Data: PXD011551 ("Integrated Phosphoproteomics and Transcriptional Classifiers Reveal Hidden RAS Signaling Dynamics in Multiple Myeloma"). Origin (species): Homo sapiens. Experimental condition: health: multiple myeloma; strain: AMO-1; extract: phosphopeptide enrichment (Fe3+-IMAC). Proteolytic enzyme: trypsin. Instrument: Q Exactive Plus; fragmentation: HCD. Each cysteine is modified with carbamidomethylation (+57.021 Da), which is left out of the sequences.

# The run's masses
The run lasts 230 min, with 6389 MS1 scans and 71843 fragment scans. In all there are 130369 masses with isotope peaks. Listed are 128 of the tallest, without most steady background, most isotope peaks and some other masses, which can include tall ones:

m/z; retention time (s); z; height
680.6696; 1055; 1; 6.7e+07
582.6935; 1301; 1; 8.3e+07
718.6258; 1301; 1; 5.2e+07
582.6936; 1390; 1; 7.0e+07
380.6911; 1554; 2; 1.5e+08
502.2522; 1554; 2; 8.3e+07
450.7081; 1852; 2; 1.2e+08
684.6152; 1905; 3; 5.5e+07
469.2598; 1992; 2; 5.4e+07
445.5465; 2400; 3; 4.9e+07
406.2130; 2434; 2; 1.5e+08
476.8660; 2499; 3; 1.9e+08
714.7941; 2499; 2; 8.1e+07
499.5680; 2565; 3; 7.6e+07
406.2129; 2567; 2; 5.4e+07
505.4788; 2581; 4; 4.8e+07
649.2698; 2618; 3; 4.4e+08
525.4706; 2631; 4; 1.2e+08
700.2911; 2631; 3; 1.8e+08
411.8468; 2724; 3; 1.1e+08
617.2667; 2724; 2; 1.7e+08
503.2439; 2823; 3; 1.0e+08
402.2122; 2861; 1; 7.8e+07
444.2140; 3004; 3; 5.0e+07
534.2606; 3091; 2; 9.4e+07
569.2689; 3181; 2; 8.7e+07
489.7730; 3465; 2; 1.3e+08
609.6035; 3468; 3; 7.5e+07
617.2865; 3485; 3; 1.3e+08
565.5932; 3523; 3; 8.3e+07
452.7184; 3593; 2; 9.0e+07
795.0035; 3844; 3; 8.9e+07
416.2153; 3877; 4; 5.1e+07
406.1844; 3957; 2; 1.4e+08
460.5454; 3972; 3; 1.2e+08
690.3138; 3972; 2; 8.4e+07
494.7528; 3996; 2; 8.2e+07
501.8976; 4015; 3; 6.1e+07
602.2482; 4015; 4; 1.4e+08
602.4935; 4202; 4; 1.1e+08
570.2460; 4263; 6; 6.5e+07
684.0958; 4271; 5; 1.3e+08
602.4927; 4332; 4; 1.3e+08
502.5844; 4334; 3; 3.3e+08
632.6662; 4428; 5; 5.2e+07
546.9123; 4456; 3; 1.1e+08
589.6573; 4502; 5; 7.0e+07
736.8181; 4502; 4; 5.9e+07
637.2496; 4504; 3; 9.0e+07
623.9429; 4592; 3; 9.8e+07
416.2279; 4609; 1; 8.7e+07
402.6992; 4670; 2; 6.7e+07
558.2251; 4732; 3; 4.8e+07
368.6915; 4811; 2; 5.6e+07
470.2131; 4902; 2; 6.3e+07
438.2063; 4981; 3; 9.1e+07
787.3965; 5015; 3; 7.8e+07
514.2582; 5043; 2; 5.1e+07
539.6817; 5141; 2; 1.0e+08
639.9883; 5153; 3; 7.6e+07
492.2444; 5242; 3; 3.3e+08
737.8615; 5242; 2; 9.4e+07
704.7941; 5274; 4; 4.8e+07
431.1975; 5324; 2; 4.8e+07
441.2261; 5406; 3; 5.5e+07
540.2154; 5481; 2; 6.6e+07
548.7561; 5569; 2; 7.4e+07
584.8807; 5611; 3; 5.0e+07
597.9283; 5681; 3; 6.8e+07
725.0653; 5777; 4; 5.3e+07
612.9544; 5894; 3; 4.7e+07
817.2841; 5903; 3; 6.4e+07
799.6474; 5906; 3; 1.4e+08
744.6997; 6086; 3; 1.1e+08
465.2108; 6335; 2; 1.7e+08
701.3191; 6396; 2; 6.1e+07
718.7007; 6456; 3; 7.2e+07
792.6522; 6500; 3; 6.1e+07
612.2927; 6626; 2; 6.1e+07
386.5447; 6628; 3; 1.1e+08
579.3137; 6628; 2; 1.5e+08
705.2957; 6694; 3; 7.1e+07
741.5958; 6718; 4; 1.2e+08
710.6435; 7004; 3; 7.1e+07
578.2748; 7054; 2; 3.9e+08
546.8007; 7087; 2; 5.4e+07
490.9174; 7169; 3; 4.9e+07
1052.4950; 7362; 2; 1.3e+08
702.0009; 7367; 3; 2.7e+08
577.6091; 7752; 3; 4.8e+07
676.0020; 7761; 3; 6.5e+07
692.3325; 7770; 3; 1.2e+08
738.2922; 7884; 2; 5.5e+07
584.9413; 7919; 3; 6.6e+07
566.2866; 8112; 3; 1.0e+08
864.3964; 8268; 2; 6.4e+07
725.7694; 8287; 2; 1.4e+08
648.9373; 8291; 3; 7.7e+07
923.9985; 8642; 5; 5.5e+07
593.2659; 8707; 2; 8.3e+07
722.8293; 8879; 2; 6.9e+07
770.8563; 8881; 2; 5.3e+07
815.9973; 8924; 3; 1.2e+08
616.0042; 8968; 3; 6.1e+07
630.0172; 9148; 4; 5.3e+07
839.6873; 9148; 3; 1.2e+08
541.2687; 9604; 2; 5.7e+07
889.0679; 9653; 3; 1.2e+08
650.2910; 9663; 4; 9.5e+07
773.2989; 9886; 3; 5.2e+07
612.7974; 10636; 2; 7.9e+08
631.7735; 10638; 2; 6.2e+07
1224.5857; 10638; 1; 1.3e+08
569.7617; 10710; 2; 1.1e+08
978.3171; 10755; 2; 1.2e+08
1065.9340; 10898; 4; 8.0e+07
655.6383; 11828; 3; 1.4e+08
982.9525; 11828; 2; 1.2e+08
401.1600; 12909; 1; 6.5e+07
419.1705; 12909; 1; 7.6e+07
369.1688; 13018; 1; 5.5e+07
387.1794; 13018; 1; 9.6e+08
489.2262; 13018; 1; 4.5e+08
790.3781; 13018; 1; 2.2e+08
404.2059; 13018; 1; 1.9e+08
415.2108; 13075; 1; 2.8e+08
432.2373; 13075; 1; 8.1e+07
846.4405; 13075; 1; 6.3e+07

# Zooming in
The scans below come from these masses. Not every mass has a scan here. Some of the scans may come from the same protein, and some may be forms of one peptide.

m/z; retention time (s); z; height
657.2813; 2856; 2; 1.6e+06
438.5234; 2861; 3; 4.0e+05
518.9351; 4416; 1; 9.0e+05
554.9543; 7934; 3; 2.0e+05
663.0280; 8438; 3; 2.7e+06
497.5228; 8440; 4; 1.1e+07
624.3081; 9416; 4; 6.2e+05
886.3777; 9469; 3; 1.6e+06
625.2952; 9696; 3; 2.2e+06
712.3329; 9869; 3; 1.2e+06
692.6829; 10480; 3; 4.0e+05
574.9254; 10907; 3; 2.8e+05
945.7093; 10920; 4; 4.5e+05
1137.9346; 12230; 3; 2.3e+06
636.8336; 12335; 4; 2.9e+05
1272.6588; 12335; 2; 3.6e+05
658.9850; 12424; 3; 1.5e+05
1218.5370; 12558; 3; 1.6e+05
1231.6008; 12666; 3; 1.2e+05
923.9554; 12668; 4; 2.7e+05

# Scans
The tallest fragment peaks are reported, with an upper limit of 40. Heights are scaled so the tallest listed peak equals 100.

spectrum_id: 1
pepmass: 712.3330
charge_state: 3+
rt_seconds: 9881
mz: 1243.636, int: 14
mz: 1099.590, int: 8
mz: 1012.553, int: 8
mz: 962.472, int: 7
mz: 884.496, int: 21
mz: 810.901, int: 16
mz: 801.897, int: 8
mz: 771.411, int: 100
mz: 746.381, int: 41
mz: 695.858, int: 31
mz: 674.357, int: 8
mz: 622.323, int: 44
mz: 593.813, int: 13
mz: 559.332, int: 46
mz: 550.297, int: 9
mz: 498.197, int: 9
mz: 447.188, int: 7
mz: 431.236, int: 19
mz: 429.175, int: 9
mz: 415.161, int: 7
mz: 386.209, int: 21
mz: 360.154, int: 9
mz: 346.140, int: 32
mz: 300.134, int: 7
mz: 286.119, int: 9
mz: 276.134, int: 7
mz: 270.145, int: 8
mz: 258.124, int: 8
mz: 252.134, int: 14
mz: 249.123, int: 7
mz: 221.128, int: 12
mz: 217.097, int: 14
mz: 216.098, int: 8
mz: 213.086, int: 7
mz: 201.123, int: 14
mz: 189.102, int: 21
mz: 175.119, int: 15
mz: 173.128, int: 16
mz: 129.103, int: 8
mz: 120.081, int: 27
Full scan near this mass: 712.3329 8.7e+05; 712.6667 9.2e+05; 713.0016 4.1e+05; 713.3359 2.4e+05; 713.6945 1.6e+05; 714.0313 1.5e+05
Ion assignments: 175.119 y1, 431.236 y4, 559.332 y5, 674.357 y6, 771.411 y7, 386.209 y7 2+, 884.496 y8, 1012.553 y9, 1099.590 y10, 550.297 y10 2+, 593.813 y11 2+, 1243.636 y12, 622.323 y12 2+, 695.858 y13 2+, 746.381 y14 2+, 810.901 y15 2+, 201.123 b2, 801.897 y15-H2O 2+, 962.472 y18-H3PO4 2+, 270.145 b3-H3PO4, 173.128 a2, 213.086 internal PD, 216.098 internal SQ, 221.128 internal TF-CO, 249.123 internal TF, 360.154 internal GSSQ, 120.081 immonium F
Peptide: ISS[Phospho]FETFGSSQLPDKGAQR
Chance of being right: 0.90
Close rivals: IS[Phospho]SFETFGSSQLPDKGAQR, probability 0.10
From: Pro-interleukin-16 (IL16, Q14005)

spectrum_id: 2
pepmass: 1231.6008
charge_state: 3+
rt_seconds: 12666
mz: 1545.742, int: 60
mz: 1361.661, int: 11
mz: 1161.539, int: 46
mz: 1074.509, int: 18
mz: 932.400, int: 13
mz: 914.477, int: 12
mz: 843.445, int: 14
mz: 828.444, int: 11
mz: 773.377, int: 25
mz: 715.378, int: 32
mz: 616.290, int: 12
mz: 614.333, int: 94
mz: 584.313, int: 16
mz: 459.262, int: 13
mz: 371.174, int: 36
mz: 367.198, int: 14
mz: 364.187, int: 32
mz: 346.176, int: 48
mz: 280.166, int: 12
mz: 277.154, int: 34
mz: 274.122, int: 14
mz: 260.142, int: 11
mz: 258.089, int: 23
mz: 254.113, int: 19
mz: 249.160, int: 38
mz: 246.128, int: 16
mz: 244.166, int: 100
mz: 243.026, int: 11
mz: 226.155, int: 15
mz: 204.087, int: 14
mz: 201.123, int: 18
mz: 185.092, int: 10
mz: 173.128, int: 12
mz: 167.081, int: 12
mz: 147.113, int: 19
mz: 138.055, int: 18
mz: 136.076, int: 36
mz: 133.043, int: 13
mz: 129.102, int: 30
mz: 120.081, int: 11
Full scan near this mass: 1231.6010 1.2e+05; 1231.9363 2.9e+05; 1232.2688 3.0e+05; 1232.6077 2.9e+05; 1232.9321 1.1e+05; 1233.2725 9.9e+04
Ion assignments: 147.113 y1, 244.166 y2, 614.333 y5, 715.378 y6, 843.445 y7, 914.477 y8, 1074.509 y9, 1161.539 y10, 1361.661 y12, 1545.742 y14, 773.377 y14 2+, 277.154 b2, 364.187 b3, 129.102 y1-H2O, 226.155 y2-H2O, 346.176 b3-H2O, 459.262 b4-H2O, 249.160 a2, 167.081 internal PS-H2O, 173.128 internal SI-CO, 185.092 internal PS, 201.123 internal SI, 246.128 internal LC-CO, 258.089 internal PC, 260.142 internal MK, 274.122 internal LC, 371.174 internal CLP, 133.043 immonium C(cam), 136.076 immonium Y
Peptide: LYSISSQVS[Phospho]SAVMKSLLCLPSSISCAQTPCIPK
Chance of being right: 0.25
Close rivals: LYSISSQVSSAVMKS[Phospho]LLCLPSSISCAQTPCIPK, probability 0.25; LYSISSQVSS[Phospho]AVMKSLLCLPSSISCAQTPCIPK, probability 0.20; LYSISS[Phospho]QVSSAVMKSLLCLPSSISCAQTPCIPK, probability 0.15; none of these, probability 0.15
From: Pro-interleukin-16 (IL16, Q14005)

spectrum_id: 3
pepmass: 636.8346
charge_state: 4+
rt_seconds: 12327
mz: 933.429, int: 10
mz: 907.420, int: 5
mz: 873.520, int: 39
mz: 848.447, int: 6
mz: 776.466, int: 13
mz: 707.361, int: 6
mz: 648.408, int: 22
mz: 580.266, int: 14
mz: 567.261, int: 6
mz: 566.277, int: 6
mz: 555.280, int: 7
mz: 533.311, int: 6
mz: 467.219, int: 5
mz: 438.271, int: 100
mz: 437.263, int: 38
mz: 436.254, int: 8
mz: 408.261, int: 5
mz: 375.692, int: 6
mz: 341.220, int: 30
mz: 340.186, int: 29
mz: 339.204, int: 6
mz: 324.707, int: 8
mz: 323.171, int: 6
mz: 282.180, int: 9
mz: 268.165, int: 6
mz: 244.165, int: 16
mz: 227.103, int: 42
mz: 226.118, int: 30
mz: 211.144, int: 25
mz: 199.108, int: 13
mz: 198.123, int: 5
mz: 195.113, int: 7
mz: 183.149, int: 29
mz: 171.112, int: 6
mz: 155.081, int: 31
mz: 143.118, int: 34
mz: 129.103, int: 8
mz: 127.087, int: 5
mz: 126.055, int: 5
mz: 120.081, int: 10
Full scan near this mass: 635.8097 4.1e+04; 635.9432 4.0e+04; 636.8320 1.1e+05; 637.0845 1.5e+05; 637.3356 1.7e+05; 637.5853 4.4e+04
Ion assignments: 244.165 y2, 341.220 y3, 438.271 y4, 648.408 y6, 324.707 y6 2+, 776.466 y8, 873.520 y9, 437.263 y9 2+, 171.112 b2, 268.165 b3, 129.103 y1-H2O, 143.118 a2, 127.087 internal PG-CO, 155.081 internal PG, 183.149 internal IP-CO, 195.113 internal PP, 199.108 internal PE-CO, 211.144 internal IP, 226.118 internal PGA, 227.103 internal PE, 282.180 internal PLA, 323.171 internal PGAP, 339.204 internal LPGA, 340.186 internal PEL, 436.254 internal PGAPL, 533.311 internal PGAPLP, 555.280 internal PLATGD
Peptide: GIPLATGDTS[Phospho]PEPELLPGAPLPPPK
Chance of being right: 0.65
Close rivals: GIPLAT[Phospho]GDTSPEPELLPGAPLPPPK, probability 0.15; GIPLATGDT[Phospho]SPEPELLPGAPLPPPK, probability 0.10
From: Eukaryotic translation initiation factor 3 subunit G (EIF3G, O75821)

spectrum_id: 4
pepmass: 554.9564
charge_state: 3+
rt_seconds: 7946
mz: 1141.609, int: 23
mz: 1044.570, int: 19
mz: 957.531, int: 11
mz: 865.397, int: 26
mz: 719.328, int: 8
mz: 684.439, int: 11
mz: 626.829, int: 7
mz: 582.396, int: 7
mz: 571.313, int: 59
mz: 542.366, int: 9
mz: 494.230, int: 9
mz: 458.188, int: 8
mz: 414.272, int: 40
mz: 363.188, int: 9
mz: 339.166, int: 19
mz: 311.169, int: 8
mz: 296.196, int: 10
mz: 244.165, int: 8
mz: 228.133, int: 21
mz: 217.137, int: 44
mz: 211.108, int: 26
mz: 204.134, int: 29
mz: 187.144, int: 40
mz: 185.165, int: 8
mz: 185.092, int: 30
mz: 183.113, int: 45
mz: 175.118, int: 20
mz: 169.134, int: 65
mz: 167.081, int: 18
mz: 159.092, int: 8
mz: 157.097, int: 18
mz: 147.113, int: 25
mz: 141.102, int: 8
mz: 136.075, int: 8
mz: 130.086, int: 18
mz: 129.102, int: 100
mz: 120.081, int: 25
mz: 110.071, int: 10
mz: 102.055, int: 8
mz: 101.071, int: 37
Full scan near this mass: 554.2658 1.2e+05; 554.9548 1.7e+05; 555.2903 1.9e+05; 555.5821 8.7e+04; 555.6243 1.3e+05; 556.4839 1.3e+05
Ion assignments: 147.113 y1, 204.134 y2, 414.272 y4, 542.366 y5, 684.439 y7, 957.531 y10, 1044.570 y11, 1141.609 y12, 571.313 y12 2+, 129.102 y1-H2O, 130.086 y1-NH3, 626.829 y13-NH3 2+, 183.113 b2-H3PO4, 296.196 b3-H3PO4, 458.188 internal PSSGE, 101.071 immonium Q, 102.055 immonium E
Peptide: LS[Phospho]LQPSSGEAAKPLGK
Chance of being right: 0.99
Close rivals: nothing close
From: Pro-interleukin-16 (IL16, Q14005)

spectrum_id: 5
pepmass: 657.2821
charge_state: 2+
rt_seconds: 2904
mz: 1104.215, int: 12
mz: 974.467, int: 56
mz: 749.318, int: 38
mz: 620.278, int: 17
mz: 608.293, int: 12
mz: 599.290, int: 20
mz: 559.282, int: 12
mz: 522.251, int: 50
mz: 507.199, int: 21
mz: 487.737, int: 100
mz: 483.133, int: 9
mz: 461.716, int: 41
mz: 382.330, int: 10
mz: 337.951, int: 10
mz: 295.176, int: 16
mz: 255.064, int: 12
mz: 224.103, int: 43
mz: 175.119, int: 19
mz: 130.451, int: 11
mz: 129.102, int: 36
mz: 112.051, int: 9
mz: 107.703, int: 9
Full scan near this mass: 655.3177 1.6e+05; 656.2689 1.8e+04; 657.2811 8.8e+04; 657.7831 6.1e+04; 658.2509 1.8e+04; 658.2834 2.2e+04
Ion assignments: 175.119 y1, 507.199 y4, 620.278 y5, 749.318 y6, 974.467 y8, 487.737 y8 2+, 522.251 y9-H3PO4 2+, 608.293 p-H3PO4 2+
Peptide: ATS[Phospho]PKELGCDR
Chance of being right: 0.98
Close rivals: nothing close
From: Probable ATP-dependent RNA helicase DDX20 (DDX20, Q9UHI6)

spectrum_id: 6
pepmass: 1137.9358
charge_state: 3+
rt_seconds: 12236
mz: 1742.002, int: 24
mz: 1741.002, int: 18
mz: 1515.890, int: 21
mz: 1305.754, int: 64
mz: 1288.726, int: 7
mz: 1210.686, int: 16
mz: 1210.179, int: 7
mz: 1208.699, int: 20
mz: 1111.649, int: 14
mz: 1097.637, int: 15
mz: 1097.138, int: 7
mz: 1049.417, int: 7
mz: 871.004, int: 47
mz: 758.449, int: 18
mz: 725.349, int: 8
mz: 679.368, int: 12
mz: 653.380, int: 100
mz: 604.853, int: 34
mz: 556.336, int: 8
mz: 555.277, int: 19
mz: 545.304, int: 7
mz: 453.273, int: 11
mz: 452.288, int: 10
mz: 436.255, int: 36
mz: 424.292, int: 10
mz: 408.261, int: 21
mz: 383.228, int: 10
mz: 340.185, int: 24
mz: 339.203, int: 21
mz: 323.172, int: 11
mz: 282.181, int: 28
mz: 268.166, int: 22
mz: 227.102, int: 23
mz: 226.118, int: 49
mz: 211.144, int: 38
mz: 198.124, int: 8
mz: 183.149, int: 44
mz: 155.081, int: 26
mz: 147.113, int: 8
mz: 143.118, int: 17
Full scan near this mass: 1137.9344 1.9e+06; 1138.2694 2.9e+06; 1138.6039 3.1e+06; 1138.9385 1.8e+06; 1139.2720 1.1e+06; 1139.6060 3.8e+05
Ion assignments: 147.113 y1, 545.304 y5, 1111.649 y10, 1208.699 y11, 604.853 y11 2+, 1305.754 y12, 653.380 y12 2+, 1515.890 y14, 758.449 y14 2+, 1741.002 y17, 871.004 y17 2+, 1097.138 y21 2+, 1210.179 y23 2+, 268.166 b3, 452.288 b5, 1288.726 y12-NH3, 143.118 a2, 424.292 a5, 155.081 internal PG, 183.149 internal IP-CO, 211.144 internal IP, 226.118 internal PGA, 227.102 internal PE, 282.181 internal PLA, 323.172 internal PGAP, 339.203 internal LPGA, 340.185 internal PEL, 383.228 internal PLAT, 436.255 internal PGAPL, 453.273 internal PELL, 555.277 internal PLATGD, 679.368 internal PEPELL, 1097.637 y21 2+ 13C, 1210.686 y23 2+ 13C, 1742.002 y17 13C
Peptide: GIPLATGDTS[Phospho]PEPELLPGAPLPPPKEVINGNIK
Chance of being right: 0.70
Close rivals: GIPLATGDT[Phospho]SPEPELLPGAPLPPPKEVINGNIK, probability 0.10; GIPLAT[Phospho]GDTSPEPELLPGAPLPPPKEVINGNIK, probability 0.10
From: Eukaryotic translation initiation factor 3 subunit G (EIF3G, O75821)

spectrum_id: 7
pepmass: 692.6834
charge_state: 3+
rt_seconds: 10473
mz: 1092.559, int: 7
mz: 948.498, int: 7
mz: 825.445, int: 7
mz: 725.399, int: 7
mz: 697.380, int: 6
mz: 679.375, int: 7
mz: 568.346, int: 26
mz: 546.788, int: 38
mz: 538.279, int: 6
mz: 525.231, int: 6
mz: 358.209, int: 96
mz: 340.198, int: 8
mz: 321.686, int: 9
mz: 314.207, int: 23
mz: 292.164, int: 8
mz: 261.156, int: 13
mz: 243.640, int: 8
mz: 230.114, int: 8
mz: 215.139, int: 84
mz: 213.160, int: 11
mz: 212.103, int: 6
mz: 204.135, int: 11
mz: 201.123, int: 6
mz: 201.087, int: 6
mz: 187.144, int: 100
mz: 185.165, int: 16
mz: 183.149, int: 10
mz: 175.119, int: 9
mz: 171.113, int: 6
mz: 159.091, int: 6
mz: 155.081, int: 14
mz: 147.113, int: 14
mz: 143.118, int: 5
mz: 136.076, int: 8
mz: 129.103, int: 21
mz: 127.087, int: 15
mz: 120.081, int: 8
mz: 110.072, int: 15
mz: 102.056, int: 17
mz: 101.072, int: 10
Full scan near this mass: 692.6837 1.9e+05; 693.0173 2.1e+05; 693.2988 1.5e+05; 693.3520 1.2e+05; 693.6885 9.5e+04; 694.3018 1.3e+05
Ion assignments: 147.113 y1, 204.135 y2, 261.156 y3, 358.209 y4, 568.346 y6, 825.445 y8, 215.139 b2, 314.207 b3, 129.103 y1-H2O, 340.198 y4-H2O, 679.375 y7-H2O, 1092.559 y11-H3PO4, 546.788 y11-H3PO4 2+, 187.144 a2, 127.087 internal PG-CO, 155.081 internal PG, 185.165 internal LV-CO, 201.123 internal LS, 212.103 internal PGG, 213.160 internal LV, 230.114 internal TQ, 101.072 immonium Q, 102.056 immonium E
Peptide: TLVLSSSPTS[Phospho]PTQEPLPGGK
Chance of being right: 0.90
Close rivals: nothing close
From: Rab-3A-interacting protein (RAB3IP, Q96QF0)

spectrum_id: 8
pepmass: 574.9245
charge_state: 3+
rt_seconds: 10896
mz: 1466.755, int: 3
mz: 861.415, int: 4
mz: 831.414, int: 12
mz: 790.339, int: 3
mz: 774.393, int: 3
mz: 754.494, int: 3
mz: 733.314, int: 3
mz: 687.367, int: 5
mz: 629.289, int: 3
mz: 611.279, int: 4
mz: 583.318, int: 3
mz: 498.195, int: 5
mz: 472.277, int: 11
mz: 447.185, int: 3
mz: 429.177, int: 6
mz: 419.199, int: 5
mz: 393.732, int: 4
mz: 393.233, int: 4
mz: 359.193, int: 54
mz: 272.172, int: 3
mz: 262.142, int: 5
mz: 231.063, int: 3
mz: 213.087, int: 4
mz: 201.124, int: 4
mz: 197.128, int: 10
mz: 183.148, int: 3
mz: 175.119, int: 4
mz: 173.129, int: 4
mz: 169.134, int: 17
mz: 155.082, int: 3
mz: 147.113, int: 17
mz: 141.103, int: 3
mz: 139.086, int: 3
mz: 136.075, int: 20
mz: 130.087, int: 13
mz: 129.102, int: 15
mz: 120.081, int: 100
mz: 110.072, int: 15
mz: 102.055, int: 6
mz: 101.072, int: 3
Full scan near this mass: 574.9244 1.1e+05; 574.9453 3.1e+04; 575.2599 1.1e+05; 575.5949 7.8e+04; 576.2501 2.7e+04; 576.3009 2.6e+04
Relative to scan 1, this peptide measures about 412.23 Da lighter. Shared peaks include scan 1's b2. Moved by the same mass: scan 1's y7 to 359.193 (y3 here), y8 to 472.277 (y4 here), y10 to 687.367 (y6 here), y12 to 831.414 (y8 here).
Ion assignments: 147.113 y1, 262.142 y2, 359.193 y3, 472.277 y4, 687.367 y6, 774.393 y7, 831.414 y8, 201.124 b2, 129.102 y1-H2O, 130.087 y1-NH3, 583.318 y5-NH3, 173.129 a2, 213.087 internal PD, 101.072 immonium Q, 102.055 immonium E, 120.081 immonium F
Peptide: ISSFET[Phospho]FGSSQLPDK
Chance of being right: 0.55
Close rivals: ISS[Phospho]FETFGSSQLPDK, probability 0.40
From: Pro-interleukin-16 (IL16, Q14005)

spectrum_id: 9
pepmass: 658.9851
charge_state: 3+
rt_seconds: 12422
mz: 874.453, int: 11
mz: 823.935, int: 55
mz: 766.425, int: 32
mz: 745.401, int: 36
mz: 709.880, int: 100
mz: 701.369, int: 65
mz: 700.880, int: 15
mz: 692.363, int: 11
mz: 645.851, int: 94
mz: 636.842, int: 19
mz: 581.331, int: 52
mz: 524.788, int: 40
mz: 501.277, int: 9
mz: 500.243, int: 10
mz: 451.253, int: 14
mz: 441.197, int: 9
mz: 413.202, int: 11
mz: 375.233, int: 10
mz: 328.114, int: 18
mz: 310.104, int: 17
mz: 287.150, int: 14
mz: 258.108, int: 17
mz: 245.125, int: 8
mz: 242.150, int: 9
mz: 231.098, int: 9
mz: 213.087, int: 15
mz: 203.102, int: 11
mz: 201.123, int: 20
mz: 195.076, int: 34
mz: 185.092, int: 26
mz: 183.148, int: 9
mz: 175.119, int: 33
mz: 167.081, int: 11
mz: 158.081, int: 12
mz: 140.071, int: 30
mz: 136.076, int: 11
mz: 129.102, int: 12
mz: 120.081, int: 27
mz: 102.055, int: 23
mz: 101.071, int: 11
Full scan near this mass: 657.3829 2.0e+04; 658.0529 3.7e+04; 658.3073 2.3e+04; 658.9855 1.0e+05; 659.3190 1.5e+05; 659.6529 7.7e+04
Ion assignments: 175.119 y1, 375.233 y3, 500.243 y8 2+, 231.098 b2, 245.125 y2-NH3, 501.277 y5-H3PO4, 745.401 y7-H3PO4, 451.253 y8-H3PO4 2+, 524.788 y9-H3PO4 2+, 581.331 y10-H3PO4 2+, 645.851 y11-H3PO4 2+, 709.880 y12-H3PO4 2+, 766.425 y13-H3PO4 2+, 823.935 y14-H3PO4 2+, 874.453 y15-H3PO4 2+, 213.087 b2-H2O, 328.114 b3-H2O, 441.197 b4-H2O, 102.055 a1, 203.102 a2, 201.123 internal IS, 242.150 internal LQ, 258.108 internal QE, 101.071 immonium Q, 120.081 immonium F
Peptide: ETDLQELFRPFGS[Phospho]ISR
Chance of being right: 0.95
Close rivals: nothing close
From: Eukaryotic translation initiation factor 3 subunit G (EIF3G, O75821)

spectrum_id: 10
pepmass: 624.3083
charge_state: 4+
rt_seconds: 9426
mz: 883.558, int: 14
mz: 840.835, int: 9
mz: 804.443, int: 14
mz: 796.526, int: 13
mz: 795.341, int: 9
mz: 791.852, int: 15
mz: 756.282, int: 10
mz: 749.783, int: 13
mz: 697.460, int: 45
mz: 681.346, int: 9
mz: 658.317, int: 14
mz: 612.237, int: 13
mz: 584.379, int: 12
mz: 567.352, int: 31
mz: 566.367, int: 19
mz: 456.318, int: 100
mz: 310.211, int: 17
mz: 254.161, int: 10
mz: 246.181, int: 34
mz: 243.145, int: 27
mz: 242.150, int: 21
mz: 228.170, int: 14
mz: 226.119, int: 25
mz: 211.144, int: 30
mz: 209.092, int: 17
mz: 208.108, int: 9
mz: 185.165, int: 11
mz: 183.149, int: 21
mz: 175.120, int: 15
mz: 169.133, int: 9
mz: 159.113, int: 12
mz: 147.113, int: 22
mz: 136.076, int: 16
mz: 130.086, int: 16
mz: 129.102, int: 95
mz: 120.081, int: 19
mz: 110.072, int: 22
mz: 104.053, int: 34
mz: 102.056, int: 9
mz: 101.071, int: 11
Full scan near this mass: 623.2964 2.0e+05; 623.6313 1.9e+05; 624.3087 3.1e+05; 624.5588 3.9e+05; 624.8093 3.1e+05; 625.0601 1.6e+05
Ion assignments: 147.113 y1, 246.181 y2, 456.318 y4, 584.379 y5, 697.460 y6, 796.526 y7, 883.558 y8, 804.443 y15 2+, 243.145 b2, 756.282 b7, 749.783 b14 2+, 129.102 y1-H2O, 130.086 y1-NH3, 228.170 y2-H2O, 567.352 y5-NH3, 226.119 b2-NH3, 658.317 b7-H3PO4, 840.835 b16-H2O 2+, 183.149 internal PI-CO, 211.144 internal PI, 242.150 internal IQ, 310.211 internal PIV, 101.071 immonium Q, 104.053 immonium M, 110.072 immonium H
Peptide: NKSTS[Phospho]SAMSGSHQDLSVIQPIVK
Chance of being right: 0.30
Close rivals: NKS[Phospho]TSSAMSGSHQDLSVIQPIVK, probability 0.25; NKSTSS[Phospho]AMSGSHQDLSVIQPIVK, probability 0.20; NKST[Phospho]SSAMSGSHQDLSVIQPIVK, probability 0.20
From: Rab-3A-interacting protein (RAB3IP, Q96QF0)

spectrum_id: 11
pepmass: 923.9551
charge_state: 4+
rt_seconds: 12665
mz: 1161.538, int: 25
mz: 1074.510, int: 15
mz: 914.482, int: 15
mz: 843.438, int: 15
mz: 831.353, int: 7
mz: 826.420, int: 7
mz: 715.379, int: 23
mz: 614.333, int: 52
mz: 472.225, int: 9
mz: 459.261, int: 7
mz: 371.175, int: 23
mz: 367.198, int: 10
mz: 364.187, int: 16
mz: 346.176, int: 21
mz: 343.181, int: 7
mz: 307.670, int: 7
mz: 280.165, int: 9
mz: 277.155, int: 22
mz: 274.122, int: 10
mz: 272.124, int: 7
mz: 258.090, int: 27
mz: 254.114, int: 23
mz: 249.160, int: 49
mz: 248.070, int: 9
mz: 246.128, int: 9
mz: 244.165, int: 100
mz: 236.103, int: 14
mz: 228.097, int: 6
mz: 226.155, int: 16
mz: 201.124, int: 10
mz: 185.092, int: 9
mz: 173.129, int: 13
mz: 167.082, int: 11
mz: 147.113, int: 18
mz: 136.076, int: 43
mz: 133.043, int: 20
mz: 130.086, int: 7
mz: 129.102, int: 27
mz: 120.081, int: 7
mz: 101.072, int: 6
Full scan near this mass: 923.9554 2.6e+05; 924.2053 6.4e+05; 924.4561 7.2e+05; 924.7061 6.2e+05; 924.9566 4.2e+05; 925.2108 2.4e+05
Ion assignments: 147.113 y1, 244.165 y2, 614.333 y5, 307.670 y5 2+, 715.379 y6, 843.438 y7, 914.482 y8, 1074.510 y9, 1161.538 y10, 277.155 b2, 364.187 b3, 129.102 y1-H2O, 130.086 y1-NH3, 226.155 y2-H2O, 826.420 y7-NH3, 346.176 b3-H2O, 459.261 b4-H2O, 249.160 a2, 167.082 internal PS-H2O, 173.129 internal SI-CO, 185.092 internal PS, 201.124 internal SI, 246.128 internal LC-CO, 248.070 internal SC, 254.114 internal PSS-H2O, 258.090 internal PC, 272.124 internal PSS, 274.122 internal LC, 371.175 internal CLP, 472.225 internal TPCI, 101.072 immonium Q, 133.043 immonium C(cam), 136.076 immonium Y
Peptide: LYSISSQVS[Phospho]SAVMKSLLCLPSSISCAQTPCIPK
Chance of being right: 0.15
Close rivals: LYSISS[Phospho]QVSSAVMKSLLCLPSSISCAQTPCIPK, probability 0.15; LYSISSQVSS[Phospho]AVMKSLLCLPSSISCAQTPCIPK, probability 0.15; LYSISSQVSSAVMKS[Phospho]LLCLPSSISCAQTPCIPK, probability 0.15; none of these, probability 0.40
From: Pro-interleukin-16 (IL16, Q14005), if the peptide is right

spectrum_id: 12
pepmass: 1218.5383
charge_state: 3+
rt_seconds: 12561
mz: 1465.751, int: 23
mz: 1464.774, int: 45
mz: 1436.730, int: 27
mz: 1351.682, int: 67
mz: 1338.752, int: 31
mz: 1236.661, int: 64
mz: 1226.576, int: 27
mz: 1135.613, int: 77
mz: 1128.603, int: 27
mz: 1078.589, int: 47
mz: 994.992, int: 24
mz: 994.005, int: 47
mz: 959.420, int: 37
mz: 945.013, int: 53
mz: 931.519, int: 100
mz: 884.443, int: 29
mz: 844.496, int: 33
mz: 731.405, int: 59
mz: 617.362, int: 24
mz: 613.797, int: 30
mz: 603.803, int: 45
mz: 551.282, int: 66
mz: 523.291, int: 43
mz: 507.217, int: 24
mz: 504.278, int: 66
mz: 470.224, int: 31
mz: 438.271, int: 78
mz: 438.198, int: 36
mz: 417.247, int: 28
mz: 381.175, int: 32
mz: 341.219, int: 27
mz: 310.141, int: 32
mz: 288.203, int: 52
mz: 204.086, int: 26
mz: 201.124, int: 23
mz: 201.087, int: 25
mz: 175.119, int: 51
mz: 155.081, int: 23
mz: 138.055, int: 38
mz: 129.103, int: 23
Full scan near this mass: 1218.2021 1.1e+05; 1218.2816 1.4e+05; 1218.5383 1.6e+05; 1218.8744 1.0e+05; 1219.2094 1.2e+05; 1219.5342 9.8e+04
Ion assignments: 175.119 y1, 288.203 y2, 417.247 y3, 504.278 y4, 617.362 y5, 731.405 y6, 844.496 y7, 931.519 y8, 1078.589 y9, 1135.613 y10, 1236.661 y11, 1351.682 y12, 1464.774 y13, 201.087 internal AE, 201.124 internal SL, 341.219 internal LNL
Peptide: EGAS[Phospho]PTSSSNEDSAANGSAETSALDTGFSLNLSELR selected as M+1
Chance of being right: 0.40
Close rivals: EGASPTS[Phospho]SSNEDSAANGSAETSALDTGFSLNLSELR selected as M+1, probability 0.10; EGASPTSS[Phospho]SNEDSAANGSAETSALDTGFSLNLSELR selected as M+1, probability 0.10; EGASPTSSS[Phospho]NEDSAANGSAETSALDTGFSLNLSELR selected as M+1, probability 0.10; none of these, probability 0.30
From: Pro-interleukin-16 (IL16, Q14005), if the peptide is right

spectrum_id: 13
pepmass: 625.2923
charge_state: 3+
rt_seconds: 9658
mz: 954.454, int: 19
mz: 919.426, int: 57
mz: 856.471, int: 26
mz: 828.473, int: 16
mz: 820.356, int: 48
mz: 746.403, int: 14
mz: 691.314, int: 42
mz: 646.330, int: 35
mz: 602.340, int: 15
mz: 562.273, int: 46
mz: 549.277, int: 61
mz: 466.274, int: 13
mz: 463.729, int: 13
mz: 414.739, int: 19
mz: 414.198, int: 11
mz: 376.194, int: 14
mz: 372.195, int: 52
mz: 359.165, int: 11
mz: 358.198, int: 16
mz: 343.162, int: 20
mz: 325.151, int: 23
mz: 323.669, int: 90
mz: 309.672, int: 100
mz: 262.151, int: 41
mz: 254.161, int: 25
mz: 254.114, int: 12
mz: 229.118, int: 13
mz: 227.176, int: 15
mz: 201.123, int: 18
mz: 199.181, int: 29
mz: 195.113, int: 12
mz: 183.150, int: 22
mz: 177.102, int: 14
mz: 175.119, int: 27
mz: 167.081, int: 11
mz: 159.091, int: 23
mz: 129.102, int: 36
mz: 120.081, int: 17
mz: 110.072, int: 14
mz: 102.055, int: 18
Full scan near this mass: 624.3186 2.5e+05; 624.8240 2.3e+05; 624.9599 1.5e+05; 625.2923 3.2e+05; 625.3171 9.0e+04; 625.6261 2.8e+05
Ion assignments: none made
Peptide: unknown

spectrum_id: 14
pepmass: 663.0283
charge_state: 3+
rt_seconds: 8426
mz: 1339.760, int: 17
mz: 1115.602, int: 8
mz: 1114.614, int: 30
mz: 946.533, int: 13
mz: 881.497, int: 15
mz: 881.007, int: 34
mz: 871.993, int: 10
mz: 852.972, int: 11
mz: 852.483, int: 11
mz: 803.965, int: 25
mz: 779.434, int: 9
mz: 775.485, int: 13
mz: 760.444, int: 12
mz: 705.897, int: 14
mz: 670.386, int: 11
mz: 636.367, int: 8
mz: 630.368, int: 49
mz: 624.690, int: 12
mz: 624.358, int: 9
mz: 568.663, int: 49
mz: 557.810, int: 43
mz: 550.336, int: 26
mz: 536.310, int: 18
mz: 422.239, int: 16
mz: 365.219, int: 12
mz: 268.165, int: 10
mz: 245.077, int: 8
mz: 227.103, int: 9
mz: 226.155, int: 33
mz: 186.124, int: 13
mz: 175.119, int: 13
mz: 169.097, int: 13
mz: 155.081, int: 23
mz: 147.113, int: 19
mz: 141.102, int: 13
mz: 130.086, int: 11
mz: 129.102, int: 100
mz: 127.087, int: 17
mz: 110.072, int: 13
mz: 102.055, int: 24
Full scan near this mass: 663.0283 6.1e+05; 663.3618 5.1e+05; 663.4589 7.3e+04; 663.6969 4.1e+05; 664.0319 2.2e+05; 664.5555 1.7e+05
Ion assignments: 147.113 y1, 186.124 b2, 550.336 b6, 775.485 b8, 129.102 y1-H2O, 130.086 y1-NH3, 760.444 y6-H3PO4, 946.533 y7-H3PO4, 1114.614 y9-H3PO4, 557.810 y9-H3PO4 2+, 1339.760 y11-H3PO4, 670.386 y11-H3PO4 2+, 705.897 y12-H3PO4 2+, 803.965 y14-H3PO4 2+, 852.483 y15-H3PO4 2+, 881.007 y16-H3PO4 2+, 169.097 b2-NH3, 871.993 b16-H3PO4 2+, 630.368 p-H3PO4 3+, 127.087 internal GP-CO, 155.081 internal GP, 226.155 internal PK, 268.165 internal PVA, 365.219 internal PPVA
Peptide: KGPPVAPKPAWFRQS[Phospho]LK
Chance of being right: 0.99
Close rivals: nothing close
From: Pro-interleukin-16 (IL16, Q14005)

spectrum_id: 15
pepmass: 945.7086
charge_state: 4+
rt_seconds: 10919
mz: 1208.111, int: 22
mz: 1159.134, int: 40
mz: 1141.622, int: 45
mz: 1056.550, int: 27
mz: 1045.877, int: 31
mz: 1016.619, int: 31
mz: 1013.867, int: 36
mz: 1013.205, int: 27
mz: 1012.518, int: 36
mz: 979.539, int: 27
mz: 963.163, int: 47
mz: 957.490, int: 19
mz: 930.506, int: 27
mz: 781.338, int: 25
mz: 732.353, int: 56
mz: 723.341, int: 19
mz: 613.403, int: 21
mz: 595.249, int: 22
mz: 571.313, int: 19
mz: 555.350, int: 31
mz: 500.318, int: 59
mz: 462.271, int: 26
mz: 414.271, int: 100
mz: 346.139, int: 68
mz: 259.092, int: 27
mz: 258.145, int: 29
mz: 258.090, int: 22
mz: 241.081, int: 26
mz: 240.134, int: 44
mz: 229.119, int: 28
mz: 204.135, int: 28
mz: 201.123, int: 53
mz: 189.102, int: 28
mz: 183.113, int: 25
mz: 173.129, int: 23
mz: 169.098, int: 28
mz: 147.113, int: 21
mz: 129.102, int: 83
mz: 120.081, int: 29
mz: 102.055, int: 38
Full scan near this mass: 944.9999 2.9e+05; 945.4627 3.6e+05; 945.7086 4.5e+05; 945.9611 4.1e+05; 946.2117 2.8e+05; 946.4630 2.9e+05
Ion assignments: 147.113 y1, 204.135 y2, 414.271 y4, 613.403 y6, 1141.622 y12, 571.313 y12 2+, 1208.111 y23 2+, 201.123 b2, 129.102 y1-H2O, 1159.134 y23-H3PO4 2+, 183.113 b2-H2O, 173.129 a2, 102.055 immonium E, 120.081 immonium F
Peptide: ISSFETFGSS[Phospho]QLPDKGAQRLS[Phospho]LQPSSGEAAKPLGK selected as M+1
Chance of being right: 0.15
Close rivals: ISSFETFGS[Phospho]SQLPDKGAQRLS[Phospho]LQPSSGEAAKPLGK selected as M+1, probability 0.15; ISSFET[Phospho]FGSSQLPDKGAQRLS[Phospho]LQPSSGEAAKPLGK selected as M+1, probability 0.10; ISS[Phospho]FETFGSSQLPDKGAQRLS[Phospho]LQPSSGEAAKPLGK selected as M+1, probability 0.10; none of these, probability 0.50
From: Pro-interleukin-16 (IL16, Q14005), if the peptide is right

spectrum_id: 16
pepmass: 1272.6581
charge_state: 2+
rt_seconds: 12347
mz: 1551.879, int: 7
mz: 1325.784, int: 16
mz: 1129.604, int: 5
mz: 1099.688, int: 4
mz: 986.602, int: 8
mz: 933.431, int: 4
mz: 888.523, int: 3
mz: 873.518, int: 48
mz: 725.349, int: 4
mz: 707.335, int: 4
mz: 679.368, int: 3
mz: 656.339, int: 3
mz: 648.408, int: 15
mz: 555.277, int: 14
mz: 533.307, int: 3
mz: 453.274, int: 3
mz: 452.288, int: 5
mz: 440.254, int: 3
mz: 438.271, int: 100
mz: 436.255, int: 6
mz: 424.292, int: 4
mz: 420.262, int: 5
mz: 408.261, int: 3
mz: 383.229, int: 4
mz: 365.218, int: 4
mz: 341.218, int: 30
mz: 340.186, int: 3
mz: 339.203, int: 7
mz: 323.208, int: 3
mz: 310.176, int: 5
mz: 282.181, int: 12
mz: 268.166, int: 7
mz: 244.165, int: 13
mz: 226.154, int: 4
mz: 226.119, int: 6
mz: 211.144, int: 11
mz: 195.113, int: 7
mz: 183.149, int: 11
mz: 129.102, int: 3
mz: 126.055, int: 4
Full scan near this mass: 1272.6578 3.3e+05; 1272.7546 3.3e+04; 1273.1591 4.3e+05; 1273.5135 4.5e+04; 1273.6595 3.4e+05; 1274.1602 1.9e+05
Ion assignments: 244.165 y2, 341.218 y3, 438.271 y4, 648.408 y6, 873.518 y9, 986.602 y10, 1099.688 y11, 1325.784 y13, 1551.879 y15, 268.166 b3, 452.288 b5, 129.102 y1-H2O, 226.154 y2-H2O, 323.208 y3-H2O, 420.262 y4-H2O, 424.292 a5, 183.149 internal IP-CO, 195.113 internal PP, 211.144 internal IP, 226.119 internal PGA, 282.181 internal PLA, 339.203 internal LPGA, 340.186 internal PEL, 383.229 internal PLAT, 436.255 internal PGAPL, 453.274 internal PELL, 533.307 internal PGAPLP, 555.277 internal PLATGD, 679.368 internal PEPELL
Peptide: GIPLATGDTS[Phospho]PEPELLPGAPLPPPK
Chance of being right: 0.70
Close rivals: GIPLATGDT[Phospho]SPEPELLPGAPLPPPK, probability 0.10; GIPLAT[Phospho]GDTSPEPELLPGAPLPPPK, probability 0.05
From: Eukaryotic translation initiation factor 3 subunit G (EIF3G, O75821)

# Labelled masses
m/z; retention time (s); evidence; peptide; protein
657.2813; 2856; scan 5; ATS[Phospho]PKELGCDR; DDX20
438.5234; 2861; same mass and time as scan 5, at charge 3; ATS[Phospho]PKELGCDR; DDX20
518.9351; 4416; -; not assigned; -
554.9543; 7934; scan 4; LS[Phospho]LQPSSGEAAKPLGK; IL16
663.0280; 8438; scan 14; KGPPVAPKPAWFRQS[Phospho]LK; IL16
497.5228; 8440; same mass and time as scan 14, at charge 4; KGPPVAPKPAWFRQS[Phospho]LK; IL16
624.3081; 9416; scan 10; NKSTS[Phospho]SAMSGSHQDLSVIQPIVK (site uncertain); RAB3IP
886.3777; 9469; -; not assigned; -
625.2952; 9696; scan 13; not assigned; -
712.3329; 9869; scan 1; ISS[Phospho]FETFGSSQLPDKGAQR (site uncertain); IL16
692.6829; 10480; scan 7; TLVLSSSPTS[Phospho]PTQEPLPGGK; RAB3IP
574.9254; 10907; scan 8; ISSFET[Phospho]FGSSQLPDK (site uncertain); IL16
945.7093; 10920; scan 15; ISSFETFGSS[Phospho]QLPDKGAQRLS[Phospho]LQPSSGEAAKPLGK selected as M+1 (only a guess); IL16, if the peptide is right
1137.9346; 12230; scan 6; GIPLATGDTS[Phospho]PEPELLPGAPLPPPKEVINGNIK (site uncertain); EIF3G
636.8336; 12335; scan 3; GIPLATGDTS[Phospho]PEPELLPGAPLPPPK (site uncertain); EIF3G
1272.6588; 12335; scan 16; GIPLATGDTS[Phospho]PEPELLPGAPLPPPK (site uncertain); EIF3G
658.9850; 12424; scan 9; ETDLQELFRPFGS[Phospho]ISR; EIF3G
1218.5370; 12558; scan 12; EGAS[Phospho]PTSSSNEDSAANGSAETSALDTGFSLNLSELR selected as M+1 (only a guess); IL16, if the peptide is right
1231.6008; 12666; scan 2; LYSISSQVS[Phospho]SAVMKSLLCLPSSISCAQTPCIPK (site uncertain); IL16
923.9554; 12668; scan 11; LYSISSQVS[Phospho]SAVMKSLLCLPSSISCAQTPCIPK (only a guess); IL16, if the peptide is right

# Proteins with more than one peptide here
- Scans 1, 2, 4, 8 and 14: 5 peptides of Pro-interleukin-16 (IL16, Q14005). These scans cover residues 781-797, 843-877 and 987-1019 of its 1332 residues. Scans 11, 12 and 15 may belong here too.
- Scans 3, 6, 9 and 16: 3 peptides of Eukaryotic translation initiation factor 3 subunit G (EIF3G, O75821). These scans cover residues 33-65 and 252-267 of its 320 residues.
- Scans 7 and 10: 2 peptides of Rab-3A-interacting protein (RAB3IP, Q96QF0). These scans cover residues 257-276 and 286-308 of its 476 residues.